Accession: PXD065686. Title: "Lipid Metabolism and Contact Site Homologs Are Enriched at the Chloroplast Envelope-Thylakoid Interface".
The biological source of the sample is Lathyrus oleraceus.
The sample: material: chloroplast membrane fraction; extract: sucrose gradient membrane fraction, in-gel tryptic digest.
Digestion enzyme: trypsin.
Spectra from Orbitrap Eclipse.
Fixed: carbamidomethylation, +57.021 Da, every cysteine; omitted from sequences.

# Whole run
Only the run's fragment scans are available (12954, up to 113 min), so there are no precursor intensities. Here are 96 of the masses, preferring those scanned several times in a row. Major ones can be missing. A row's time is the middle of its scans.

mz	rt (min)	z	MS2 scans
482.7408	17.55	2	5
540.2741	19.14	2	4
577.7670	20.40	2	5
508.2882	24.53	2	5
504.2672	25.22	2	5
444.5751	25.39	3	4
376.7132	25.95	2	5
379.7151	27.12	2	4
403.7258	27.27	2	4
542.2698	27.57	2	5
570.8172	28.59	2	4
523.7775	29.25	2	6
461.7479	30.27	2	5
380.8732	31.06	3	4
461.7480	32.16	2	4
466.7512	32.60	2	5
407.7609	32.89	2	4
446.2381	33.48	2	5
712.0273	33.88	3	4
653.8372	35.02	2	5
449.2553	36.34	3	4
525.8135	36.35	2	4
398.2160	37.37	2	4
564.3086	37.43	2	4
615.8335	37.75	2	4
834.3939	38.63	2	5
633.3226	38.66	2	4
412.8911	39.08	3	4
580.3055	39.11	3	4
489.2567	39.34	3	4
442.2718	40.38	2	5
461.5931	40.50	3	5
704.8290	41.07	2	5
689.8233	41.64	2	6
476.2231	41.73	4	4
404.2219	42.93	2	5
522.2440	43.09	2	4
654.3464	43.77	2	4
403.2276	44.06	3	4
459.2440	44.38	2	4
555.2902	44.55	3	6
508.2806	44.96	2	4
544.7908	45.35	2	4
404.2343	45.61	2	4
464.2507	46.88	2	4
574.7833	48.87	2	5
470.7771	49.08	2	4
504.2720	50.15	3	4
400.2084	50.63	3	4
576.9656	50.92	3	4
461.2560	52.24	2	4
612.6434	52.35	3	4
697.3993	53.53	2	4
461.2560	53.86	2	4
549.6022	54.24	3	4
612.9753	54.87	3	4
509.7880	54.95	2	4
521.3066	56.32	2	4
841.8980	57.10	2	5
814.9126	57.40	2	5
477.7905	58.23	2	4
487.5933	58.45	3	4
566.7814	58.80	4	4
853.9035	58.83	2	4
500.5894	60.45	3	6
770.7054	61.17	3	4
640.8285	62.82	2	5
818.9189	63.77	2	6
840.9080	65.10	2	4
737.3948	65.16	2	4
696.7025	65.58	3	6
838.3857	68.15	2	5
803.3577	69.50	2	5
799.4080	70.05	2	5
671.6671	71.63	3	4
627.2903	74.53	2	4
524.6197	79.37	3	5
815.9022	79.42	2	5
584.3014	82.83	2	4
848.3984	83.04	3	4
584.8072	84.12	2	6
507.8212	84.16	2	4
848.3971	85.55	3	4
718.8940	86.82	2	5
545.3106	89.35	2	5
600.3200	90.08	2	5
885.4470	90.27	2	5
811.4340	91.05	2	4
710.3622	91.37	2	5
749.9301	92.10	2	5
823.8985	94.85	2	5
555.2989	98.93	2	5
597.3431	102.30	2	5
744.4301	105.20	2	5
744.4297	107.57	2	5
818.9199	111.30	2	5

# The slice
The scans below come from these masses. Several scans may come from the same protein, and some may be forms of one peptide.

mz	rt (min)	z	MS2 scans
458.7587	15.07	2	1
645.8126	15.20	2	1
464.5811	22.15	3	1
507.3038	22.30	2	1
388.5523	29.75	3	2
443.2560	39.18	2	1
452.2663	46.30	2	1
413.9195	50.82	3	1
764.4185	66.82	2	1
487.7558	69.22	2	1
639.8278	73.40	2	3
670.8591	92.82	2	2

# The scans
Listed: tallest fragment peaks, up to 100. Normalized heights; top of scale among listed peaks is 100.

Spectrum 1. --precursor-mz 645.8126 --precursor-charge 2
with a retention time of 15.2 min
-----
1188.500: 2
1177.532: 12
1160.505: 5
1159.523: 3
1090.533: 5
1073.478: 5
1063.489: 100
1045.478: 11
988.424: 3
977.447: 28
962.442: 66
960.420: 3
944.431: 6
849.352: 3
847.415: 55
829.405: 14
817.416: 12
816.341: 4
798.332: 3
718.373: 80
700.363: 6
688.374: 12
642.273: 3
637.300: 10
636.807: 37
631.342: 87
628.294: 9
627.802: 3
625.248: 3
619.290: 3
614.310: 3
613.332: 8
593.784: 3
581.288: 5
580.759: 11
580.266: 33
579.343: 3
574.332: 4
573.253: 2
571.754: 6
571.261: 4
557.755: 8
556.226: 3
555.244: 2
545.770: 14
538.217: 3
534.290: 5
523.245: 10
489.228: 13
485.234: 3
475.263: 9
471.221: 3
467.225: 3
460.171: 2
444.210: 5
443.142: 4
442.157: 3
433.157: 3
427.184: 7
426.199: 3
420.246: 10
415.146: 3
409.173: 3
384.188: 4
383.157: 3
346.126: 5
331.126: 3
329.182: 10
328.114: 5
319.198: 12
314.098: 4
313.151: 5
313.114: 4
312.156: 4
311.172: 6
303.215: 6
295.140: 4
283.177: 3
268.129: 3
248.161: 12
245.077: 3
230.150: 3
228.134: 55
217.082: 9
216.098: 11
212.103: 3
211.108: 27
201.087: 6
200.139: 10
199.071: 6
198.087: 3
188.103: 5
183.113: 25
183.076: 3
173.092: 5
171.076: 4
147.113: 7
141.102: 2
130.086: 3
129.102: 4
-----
Annotation:
147.113 y1
248.161 y2
319.198 y3
420.246 y4
534.290 y5
631.342 y6
718.373 y7
847.415 y8
962.442 y9
1063.489 y10
1177.532 y11
228.134 b2
329.182 b3
444.210 b4
573.253 b5
129.102 y1-H2O
130.086 y1-NH3
230.150 y2-H2O
613.332 y6-H2O
614.310 y6-NH3
700.363 y7-H2O
829.405 y8-H2O
944.431 y9-H2O
1045.478 y10-H2O
523.245 y10-H2O²⁺
1159.523 y11-H2O
1160.505 y11-NH3
580.266 y11-H2O²⁺
580.759 y11-NH3²⁺
211.108 b2-NH3
311.172 b3-H2O
312.156 b3-NH3
426.199 b4-H2O
427.184 b4-NH3
555.244 b5-H2O
556.226 b5-NH3
642.273 b6-H2O
200.139 a2
636.807 p-H2O²⁺
637.300 p-NH3²⁺
173.092 internal TA
188.103 internal NT-CO
198.087 internal NT-H2O
199.071 internal TD-H2O
212.103 internal PN
216.098 internal NT
217.082 internal TD
245.077 internal DE
295.140 internal PNT-H2O
313.114 internal NTD-H2O
313.151 internal PNT
328.114 internal TDE-H2O
331.126 internal NTD
346.126 internal TDE
384.188 internal PNTA
433.157 internal TDES
460.171 internal NTDE
485.234 internal PNTAT
Plausible peptides: {"LNTDESPNTATK": "99%"}
Protein: Thioredoxin M-type, chloroplastic (P48384)

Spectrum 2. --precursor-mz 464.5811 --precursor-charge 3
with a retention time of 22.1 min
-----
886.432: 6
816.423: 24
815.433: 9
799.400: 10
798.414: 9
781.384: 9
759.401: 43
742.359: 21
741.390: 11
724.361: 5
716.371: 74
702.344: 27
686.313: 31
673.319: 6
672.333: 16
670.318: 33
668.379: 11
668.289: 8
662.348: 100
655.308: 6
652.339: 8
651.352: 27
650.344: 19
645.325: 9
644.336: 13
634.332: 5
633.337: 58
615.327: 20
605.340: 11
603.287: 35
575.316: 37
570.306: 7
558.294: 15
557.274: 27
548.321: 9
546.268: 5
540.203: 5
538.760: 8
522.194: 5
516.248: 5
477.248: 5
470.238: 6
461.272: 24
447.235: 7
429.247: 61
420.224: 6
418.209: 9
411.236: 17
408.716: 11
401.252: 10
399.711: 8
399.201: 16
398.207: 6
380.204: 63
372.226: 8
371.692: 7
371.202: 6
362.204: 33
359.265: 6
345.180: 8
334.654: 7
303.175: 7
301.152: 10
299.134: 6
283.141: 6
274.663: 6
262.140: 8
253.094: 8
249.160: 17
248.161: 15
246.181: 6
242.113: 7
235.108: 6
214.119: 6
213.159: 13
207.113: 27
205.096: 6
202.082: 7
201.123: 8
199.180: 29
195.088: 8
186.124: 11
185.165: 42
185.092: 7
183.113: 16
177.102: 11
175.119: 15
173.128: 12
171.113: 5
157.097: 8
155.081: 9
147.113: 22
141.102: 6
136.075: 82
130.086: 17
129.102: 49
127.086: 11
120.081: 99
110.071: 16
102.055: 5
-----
Annotation:
147.113 y1
248.161 y2
362.204 y3
461.272 y4
575.316 y5
662.348 y6
759.401 y7
380.204 y7²⁺
816.423 y8
408.716 y8²⁺
372.226 b4
429.247 b5
633.337 b7
129.102 y1-H2O
130.086 y1-NH3
345.180 y3-NH3
644.336 y6-H2O
645.325 y6-NH3
741.390 y7-H2O
371.202 y7-H2O²⁺
371.692 y7-NH3²⁺
798.414 y8-H2O
399.711 y8-H2O²⁺
411.236 b5-H2O
615.327 b7-H2O
401.252 a5
605.340 a7
127.086 internal GP-CO
155.081 internal GP
157.097 internal GV
177.102 internal GF-CO
185.092 internal PS
186.124 internal NV-CO
202.082 internal SN
205.096 internal GF
214.119 internal NV
242.113 internal GPS
283.141 internal SNV-H2O
299.134 internal PSN
301.152 internal SNV
398.207 internal PSNV
120.081 F immonium
Plausible peptides: {"KSGVGFGPSNVNTK": "99%"}
Protein: Protein LOW PSII ACCUMULATION 2, chloroplastic (KIW84_074774, A0A9D4ZYK2)

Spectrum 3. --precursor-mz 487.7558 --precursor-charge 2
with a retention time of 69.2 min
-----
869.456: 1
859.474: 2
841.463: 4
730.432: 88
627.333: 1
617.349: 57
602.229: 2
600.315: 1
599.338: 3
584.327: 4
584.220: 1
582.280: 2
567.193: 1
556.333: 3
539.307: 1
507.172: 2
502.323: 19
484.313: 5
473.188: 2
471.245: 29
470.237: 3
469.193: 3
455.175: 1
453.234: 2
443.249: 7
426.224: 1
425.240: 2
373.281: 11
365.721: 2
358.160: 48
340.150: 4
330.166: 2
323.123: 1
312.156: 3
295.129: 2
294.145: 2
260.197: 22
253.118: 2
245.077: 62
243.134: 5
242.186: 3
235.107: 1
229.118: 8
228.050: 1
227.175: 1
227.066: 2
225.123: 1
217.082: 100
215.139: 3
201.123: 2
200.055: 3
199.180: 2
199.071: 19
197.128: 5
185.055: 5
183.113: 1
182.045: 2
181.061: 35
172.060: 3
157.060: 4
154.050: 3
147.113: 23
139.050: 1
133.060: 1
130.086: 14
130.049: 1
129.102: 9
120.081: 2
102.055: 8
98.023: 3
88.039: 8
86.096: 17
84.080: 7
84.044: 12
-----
Annotation:
147.113 y1
260.197 y2
373.281 y3
502.323 y4
617.349 y5
730.432 y6
365.721 y6²⁺
859.474 y7
245.077 b2
358.160 b3
473.188 b4
602.229 b5
129.102 y1-H2O
130.086 y1-NH3
242.186 y2-H2O
484.313 y4-H2O
599.338 y5-H2O
841.463 y7-H2O
227.066 b2-H2O
340.150 b3-H2O
455.175 b4-H2O
584.220 b5-H2O
88.039 a1
217.082 a2
330.166 a3
199.180 internal LI-CO
201.123 internal LD-CO
215.139 internal EL-CO
225.123 internal EL-H2O
227.175 internal LI
229.118 internal LD
243.134 internal EL
471.245 internal LDEL
84.044 E-H2O immonium
84.080 K-NH3 immonium
86.096 L/I immonium
102.055 E immonium
Plausible peptides: {"DELDELIK": "99%"}
Protein: Peroxygenase 4 (KIW84_061259, A0A9D4W514)

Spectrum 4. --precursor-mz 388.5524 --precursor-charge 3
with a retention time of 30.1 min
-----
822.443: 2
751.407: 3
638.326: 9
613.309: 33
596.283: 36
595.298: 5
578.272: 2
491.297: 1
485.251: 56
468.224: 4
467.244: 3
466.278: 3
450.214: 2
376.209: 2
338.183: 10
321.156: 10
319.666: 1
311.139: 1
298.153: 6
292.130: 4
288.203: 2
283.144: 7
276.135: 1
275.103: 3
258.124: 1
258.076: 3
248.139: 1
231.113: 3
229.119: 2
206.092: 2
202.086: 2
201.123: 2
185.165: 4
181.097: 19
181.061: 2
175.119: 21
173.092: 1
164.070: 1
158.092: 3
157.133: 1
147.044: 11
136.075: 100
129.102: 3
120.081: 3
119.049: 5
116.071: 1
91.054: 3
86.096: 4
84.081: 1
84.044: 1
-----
Annotation:
175.119 y1
338.183 y2
466.278 y3
638.326 y5
319.666 y5²⁺
751.407 y6
376.209 y6²⁺
822.443 y7
158.092 y1-NH3
321.156 y2-NH3
467.244 y8-H2O²⁺
185.165 a2
201.123 internal VE-CO
229.119 internal VE
84.044 E-H2O immonium
84.081 K-NH3 immonium
86.096 L/I immonium
136.075 Y immonium
Plausible peptides: {"LVEAIGDKYR": "99%"}
Protein: Zinc metalloprotease egy1 (KIW84_032921, A0A9D5B2Z6)

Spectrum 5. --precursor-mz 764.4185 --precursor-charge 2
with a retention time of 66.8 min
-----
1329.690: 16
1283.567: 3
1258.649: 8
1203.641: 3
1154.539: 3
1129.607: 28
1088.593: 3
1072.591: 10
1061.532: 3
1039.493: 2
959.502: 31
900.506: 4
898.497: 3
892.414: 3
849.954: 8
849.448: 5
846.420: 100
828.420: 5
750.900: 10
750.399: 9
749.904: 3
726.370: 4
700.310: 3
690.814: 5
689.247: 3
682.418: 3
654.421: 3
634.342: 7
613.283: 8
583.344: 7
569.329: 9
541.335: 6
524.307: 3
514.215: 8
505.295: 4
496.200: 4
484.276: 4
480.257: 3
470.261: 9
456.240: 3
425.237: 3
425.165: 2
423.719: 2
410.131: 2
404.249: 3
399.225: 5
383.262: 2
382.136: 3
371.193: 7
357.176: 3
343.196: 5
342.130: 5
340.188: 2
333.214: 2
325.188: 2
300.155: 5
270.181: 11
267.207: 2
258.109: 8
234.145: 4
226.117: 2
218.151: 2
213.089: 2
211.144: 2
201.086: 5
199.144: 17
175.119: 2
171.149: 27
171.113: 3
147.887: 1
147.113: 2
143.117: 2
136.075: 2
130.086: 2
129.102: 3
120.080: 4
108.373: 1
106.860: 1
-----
Annotation:
147.113 y1
234.145 y2
333.214 y3
404.249 y4
505.295 y5
634.342 y6
846.420 y8
423.719 y8²⁺
959.502 y9
480.257 y9²⁺
1072.591 y10
1129.607 y11
1258.649 y12
1329.690 y13
199.144 b2
270.181 b3
399.225 b4
456.240 b5
569.329 b6
682.418 b7
129.102 y1-H2O
130.086 y1-NH3
828.420 y8-H2O
171.149 a2
541.335 a6
654.421 a7
143.117 internal VA-CO
171.113 internal VA
201.086 internal AE
211.144 internal LP
258.109 internal AEG
300.155 internal VAE
342.130 internal PDE
357.176 internal VAEG
371.193 internal AEGL
514.215 internal PDETA
613.283 internal PDETAV
Plausible peptides: {"VVAEGLLPDETAVSK": "99%"}
Protein: CBS domain-containing protein cbscbspb3 (KIW84_051893, A0A9D4WL89)

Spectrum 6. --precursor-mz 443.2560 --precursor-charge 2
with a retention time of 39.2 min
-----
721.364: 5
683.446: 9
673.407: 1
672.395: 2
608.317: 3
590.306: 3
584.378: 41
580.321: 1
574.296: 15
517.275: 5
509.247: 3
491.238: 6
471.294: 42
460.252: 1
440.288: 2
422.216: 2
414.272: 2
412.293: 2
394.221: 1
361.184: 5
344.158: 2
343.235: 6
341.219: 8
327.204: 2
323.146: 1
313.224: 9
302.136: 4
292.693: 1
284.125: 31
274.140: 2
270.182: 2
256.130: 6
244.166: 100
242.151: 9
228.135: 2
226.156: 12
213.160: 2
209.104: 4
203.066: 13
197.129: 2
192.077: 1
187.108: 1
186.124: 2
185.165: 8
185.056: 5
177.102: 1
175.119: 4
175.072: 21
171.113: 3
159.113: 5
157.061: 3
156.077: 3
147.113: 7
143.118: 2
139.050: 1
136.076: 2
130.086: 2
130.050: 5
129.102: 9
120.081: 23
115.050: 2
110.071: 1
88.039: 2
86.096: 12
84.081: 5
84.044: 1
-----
Annotation:
147.113 y1
244.166 y2
343.235 y3
414.272 y4
471.294 y5
584.378 y6
292.693 y6²⁺
683.446 y7
203.066 b2
302.136 b3
129.102 y1-H2O
130.086 y1-NH3
226.156 y2-H2O
185.056 b2-H2O
284.125 b3-H2O
88.039 a1
175.072 a2
274.140 a3
143.118 internal IG-CO
159.113 internal SV-CO
171.113 internal IG
185.165 internal VI-CO
187.108 internal SV
197.129 internal VP
213.160 internal VI
228.135 internal GAV
242.151 internal IGA
270.182 internal VIG
341.219 internal VIGA
84.081 K-NH3 immonium
86.096 L/I immonium
Plausible peptides: {"DSVIGAVPK": "99%"}
Protein: Thioredoxin M-type, chloroplastic (P48384)

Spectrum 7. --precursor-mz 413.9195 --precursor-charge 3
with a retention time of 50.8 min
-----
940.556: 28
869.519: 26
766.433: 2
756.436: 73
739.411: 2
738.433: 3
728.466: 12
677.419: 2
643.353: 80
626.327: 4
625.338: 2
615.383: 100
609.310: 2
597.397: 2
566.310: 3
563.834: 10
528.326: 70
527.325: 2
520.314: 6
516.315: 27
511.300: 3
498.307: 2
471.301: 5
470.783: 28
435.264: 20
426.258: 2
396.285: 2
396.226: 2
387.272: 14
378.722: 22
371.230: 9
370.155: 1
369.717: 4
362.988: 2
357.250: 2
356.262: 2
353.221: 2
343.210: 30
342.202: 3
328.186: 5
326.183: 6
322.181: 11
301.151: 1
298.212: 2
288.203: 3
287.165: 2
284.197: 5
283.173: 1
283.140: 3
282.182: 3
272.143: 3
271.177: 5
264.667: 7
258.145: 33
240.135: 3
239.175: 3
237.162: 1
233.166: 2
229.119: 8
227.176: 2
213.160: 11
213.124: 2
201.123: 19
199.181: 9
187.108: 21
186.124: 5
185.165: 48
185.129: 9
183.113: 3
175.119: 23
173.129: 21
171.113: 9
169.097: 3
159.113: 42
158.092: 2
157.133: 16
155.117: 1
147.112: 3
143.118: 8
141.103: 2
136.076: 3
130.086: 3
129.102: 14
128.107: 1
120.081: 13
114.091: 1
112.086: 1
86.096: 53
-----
Annotation:
175.119 y1
343.210 y3
471.301 y4
528.326 y5
264.667 y5²⁺
643.353 y6
322.181 y6²⁺
756.436 y7
378.722 y7²⁺
869.519 y8
435.264 y8²⁺
940.556 y9
470.783 y9²⁺
520.314 y10²⁺
563.834 y11²⁺
201.123 b2
371.230 b4
597.397 b6
158.092 y1-NH3
326.183 y3-NH3
511.300 y5-NH3
625.338 y6-H2O
626.327 y6-NH3
738.433 y7-H2O
739.411 y7-NH3
369.717 y7-H2O²⁺
426.258 y8-H2O²⁺
183.113 b2-H2O
282.182 b3-H2O
353.221 b4-H2O
173.129 a2
141.103 internal PA-CO
143.118 internal VA-CO
157.133 internal AL-CO
159.113 internal SV-CO
169.097 internal PA
171.113 internal VA
185.129 internal AL
186.124 internal GK
187.108 internal SV
199.181 internal LL-CO
227.176 internal LL
229.119 internal LD
240.135 internal SVA-H2O
258.145 internal SVA
284.197 internal VAL
298.212 internal ALL
301.151 internal DGK
342.202 internal LLD
86.096 L/I immonium
112.086 R-NH3 immonium
Plausible peptides: {"ISVALLDGKPAR": "99%"}
Protein: Obg-like ATPase 1 (KIW84_044067, A0A9D5ASJ5)
Apparently also in the isolation window: VIVEVLR [z=2] - b2 213.160, y2 288.203, y3 387.272, y4 516.315, y5 615.383, y6 728.466

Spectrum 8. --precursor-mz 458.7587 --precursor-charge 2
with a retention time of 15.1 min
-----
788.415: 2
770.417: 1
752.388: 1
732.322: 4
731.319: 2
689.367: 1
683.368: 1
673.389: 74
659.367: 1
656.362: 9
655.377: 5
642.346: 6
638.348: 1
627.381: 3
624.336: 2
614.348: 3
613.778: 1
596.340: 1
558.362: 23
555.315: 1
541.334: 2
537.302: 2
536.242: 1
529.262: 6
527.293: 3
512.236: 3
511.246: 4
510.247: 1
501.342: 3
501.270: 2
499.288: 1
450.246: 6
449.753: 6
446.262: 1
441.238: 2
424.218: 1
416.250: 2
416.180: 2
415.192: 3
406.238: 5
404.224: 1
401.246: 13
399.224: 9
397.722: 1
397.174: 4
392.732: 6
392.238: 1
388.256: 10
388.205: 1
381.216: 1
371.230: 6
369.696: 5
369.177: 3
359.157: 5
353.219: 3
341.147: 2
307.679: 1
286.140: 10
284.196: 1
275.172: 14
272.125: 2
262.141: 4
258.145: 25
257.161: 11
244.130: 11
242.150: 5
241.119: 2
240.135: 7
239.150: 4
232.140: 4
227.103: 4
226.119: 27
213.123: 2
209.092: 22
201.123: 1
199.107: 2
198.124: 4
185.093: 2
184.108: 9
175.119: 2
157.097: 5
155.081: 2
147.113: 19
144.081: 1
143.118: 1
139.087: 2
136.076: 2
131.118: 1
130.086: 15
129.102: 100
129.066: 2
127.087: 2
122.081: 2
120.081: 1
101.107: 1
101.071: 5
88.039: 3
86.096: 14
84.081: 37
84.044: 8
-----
Annotation:
147.113 y1
275.172 y2
388.256 y3
501.342 y4
558.362 y5
673.389 y6
401.246 y7²⁺
244.130 b2
359.157 b3
416.180 b4
529.262 b5
642.346 b6
129.102 y1-H2O
130.086 y1-NH3
257.161 y2-H2O
258.145 y2-NH3
371.230 y3-NH3
541.334 y5-NH3
656.362 y6-NH3
392.732 y7-NH3²⁺
226.119 b2-H2O
227.103 b2-NH3
341.147 b3-H2O
512.236 b5-NH3
624.336 b6-H2O
752.388 b7-H2O
88.039 a1
501.270 a5
614.348 a6
449.753 p-H2O²⁺
450.246 p-NH3²⁺
242.150 internal LQ
284.196 internal GLL
286.140 internal N(+0.98)GL
399.224 internal N(+0.98)GLL
84.044 Q-NH3 immonium
84.081 K-NH3 immonium
86.096 L/I immonium
101.071 Q immonium
101.107 K immonium
Plausible peptides: {"DKN(+0.98)GLLQK": "99%"}
Protein: Peroxygenase 4 (KIW84_061259, A0A9D4W514)

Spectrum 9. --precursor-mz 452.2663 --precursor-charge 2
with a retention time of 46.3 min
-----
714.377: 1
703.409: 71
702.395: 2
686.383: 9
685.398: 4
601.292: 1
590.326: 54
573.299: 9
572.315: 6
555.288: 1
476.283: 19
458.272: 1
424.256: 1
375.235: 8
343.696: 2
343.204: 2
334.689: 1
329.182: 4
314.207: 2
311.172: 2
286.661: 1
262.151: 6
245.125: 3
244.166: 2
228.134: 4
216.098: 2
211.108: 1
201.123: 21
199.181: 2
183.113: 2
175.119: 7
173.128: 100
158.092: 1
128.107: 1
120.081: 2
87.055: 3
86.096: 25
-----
Annotation:
175.119 y1
262.151 y2
375.235 y3
476.283 y4
590.326 y5
703.409 y6
201.123 b2
314.207 b3
158.092 y1-NH3
245.125 y2-NH3
458.272 y4-H2O
572.315 y5-H2O
573.299 y5-NH3
286.661 y5-H2O²⁺
685.398 y6-H2O
686.383 y6-NH3
343.204 y6-H2O²⁺
343.696 y6-NH3²⁺
183.113 b2-H2O
173.128 a2
216.098 internal NT
228.134 internal LN
311.172 internal LNT-H2O
329.182 internal LNT
86.096 L/I immonium
87.055 N immonium
Plausible peptides: {"SLLNTISR": "99%"}
Protein: Uncharacterized protein (KIW84_073813, A0A9D4ZW25)

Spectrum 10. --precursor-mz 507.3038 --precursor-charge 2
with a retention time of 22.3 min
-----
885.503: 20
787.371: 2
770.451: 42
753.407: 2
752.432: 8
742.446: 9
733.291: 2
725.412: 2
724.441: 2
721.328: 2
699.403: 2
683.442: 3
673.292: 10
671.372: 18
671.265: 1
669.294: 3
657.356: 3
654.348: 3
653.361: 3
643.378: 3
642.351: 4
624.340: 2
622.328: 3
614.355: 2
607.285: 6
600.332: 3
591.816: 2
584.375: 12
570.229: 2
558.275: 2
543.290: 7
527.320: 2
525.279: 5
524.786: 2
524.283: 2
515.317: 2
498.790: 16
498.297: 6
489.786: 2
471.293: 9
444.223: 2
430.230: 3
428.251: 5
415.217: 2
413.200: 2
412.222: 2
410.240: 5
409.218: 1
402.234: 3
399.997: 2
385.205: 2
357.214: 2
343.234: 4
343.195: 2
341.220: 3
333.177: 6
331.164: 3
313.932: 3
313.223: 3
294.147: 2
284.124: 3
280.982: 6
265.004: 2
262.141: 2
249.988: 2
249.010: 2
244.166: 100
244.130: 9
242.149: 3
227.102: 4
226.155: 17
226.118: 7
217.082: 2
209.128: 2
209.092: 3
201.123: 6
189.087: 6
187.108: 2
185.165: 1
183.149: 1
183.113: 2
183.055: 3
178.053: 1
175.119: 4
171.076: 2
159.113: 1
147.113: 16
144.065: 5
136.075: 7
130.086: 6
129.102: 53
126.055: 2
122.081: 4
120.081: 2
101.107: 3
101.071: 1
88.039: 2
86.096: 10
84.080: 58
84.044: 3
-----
Against scan 6, this peptide measures about 128.10 Da heavier. The peaks in common include that scan's y1, y2, y3, y5, y6 and y7. Shifted by that mass: that scan's b2 to 331.164 (b3 here), b3 to 430.230 (b4 here).
Annotation:
147.113 y1
244.166 y2
343.234 y3
471.293 y5
584.375 y6
683.442 y7
885.503 y9
244.130 b2
331.164 b3
430.230 b4
600.332 b6
671.372 b7
129.102 y1-H2O
130.086 y1-NH3
226.155 y2-H2O
226.118 b2-H2O
227.102 b2-NH3
412.222 b4-H2O
413.200 b4-NH3
653.361 b7-H2O
654.348 b7-NH3
752.432 b8-H2O
753.407 b8-NH3
101.107 a1
402.234 a4
643.378 a7
498.297 p-H2O²⁺
498.790 p-NH3²⁺
159.113 internal SV-CO
187.108 internal SV
242.149 internal IGA
341.220 internal VIGA
357.214 internal SVIG
415.217 internal DSVI
84.080 K-NH3 immonium
86.096 L/I immonium
88.039 D immonium
Plausible peptides: {"KDSVIGAVPK": "99%"}
Protein: Thioredoxin M-type, chloroplastic (P48384)

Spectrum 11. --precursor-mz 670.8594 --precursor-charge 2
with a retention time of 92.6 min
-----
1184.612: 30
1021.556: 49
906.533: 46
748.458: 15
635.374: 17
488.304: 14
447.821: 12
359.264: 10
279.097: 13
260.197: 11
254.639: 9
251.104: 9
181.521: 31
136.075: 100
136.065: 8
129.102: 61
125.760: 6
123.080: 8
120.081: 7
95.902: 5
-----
Annotation:
260.197 y2
359.264 y3
488.304 y4
635.374 y5
748.458 y6
906.533 y8
1021.556 y9
1184.612 y10
129.102 a2
251.104 internal YD-CO
279.097 internal YD
120.081 F immonium
136.075 Y immonium
Plausible peptides: {"GVYDGTLFEVLK": "99%"}
Protein: Peroxygenase 4 (KIW84_061259, A0A9D4W514)

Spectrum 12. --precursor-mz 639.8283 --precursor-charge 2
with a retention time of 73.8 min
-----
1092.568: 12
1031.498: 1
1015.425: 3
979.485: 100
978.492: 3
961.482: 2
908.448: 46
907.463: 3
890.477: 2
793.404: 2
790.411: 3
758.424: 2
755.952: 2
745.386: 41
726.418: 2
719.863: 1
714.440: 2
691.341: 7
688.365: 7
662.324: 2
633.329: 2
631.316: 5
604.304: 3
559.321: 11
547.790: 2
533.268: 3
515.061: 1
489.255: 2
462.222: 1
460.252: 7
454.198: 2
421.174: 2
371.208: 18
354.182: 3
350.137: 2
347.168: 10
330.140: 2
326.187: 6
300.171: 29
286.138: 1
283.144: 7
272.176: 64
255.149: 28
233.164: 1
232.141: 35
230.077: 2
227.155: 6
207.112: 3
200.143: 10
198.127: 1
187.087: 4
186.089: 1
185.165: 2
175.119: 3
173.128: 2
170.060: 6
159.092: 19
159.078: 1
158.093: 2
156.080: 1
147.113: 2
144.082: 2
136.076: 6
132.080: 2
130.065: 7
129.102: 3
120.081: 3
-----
Annotation: nothing assigned
Plausible peptides: unknown

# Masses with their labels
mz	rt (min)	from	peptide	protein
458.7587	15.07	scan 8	DKN(+0.98)GLLQK	Peroxygenase 4 (A0A9D4W514)
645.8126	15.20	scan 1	LNTDESPNTATK	Thioredoxin M-type, chloroplastic (P48384)
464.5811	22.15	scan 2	KSGVGFGPSNVNTK	Protein LOW PSII ACCUMULATION 2, chloroplastic (A0A9D4ZYK2)
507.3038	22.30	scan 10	KDSVIGAVPK	Thioredoxin M-type, chloroplastic (P48384)
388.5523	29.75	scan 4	LVEAIGDKYR	Zinc metalloprotease egy1 (A0A9D5B2Z6)
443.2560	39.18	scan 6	DSVIGAVPK	Thioredoxin M-type, chloroplastic (P48384)
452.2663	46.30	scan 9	SLLNTISR	Uncharacterized protein (A0A9D4ZW25)
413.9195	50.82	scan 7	ISVALLDGKPAR	Obg-like ATPase 1 (A0A9D5ASJ5)
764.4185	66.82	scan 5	VVAEGLLPDETAVSK	CBS domain-containing protein cbscbspb3 (A0A9D4WL89)
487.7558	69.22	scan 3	DELDELIK	Peroxygenase 4 (A0A9D4W514)
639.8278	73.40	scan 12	unlabelled	-
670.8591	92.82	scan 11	GVYDGTLFEVLK	Peroxygenase 4 (A0A9D4W514)

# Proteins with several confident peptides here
- Scans 1, 6 and 10: 3 peptides of Thioredoxin M-type, chloroplastic (P48384). These scans cover residues 123-134 and 152-161 of its 172 residues.
- Scans 3, 8 and 11: 3 peptides of Peroxygenase 4 (KIW84_061259, A0A9D4W514). These scans cover residues 157-164, 191-198 and 203-214 of its 224 residues.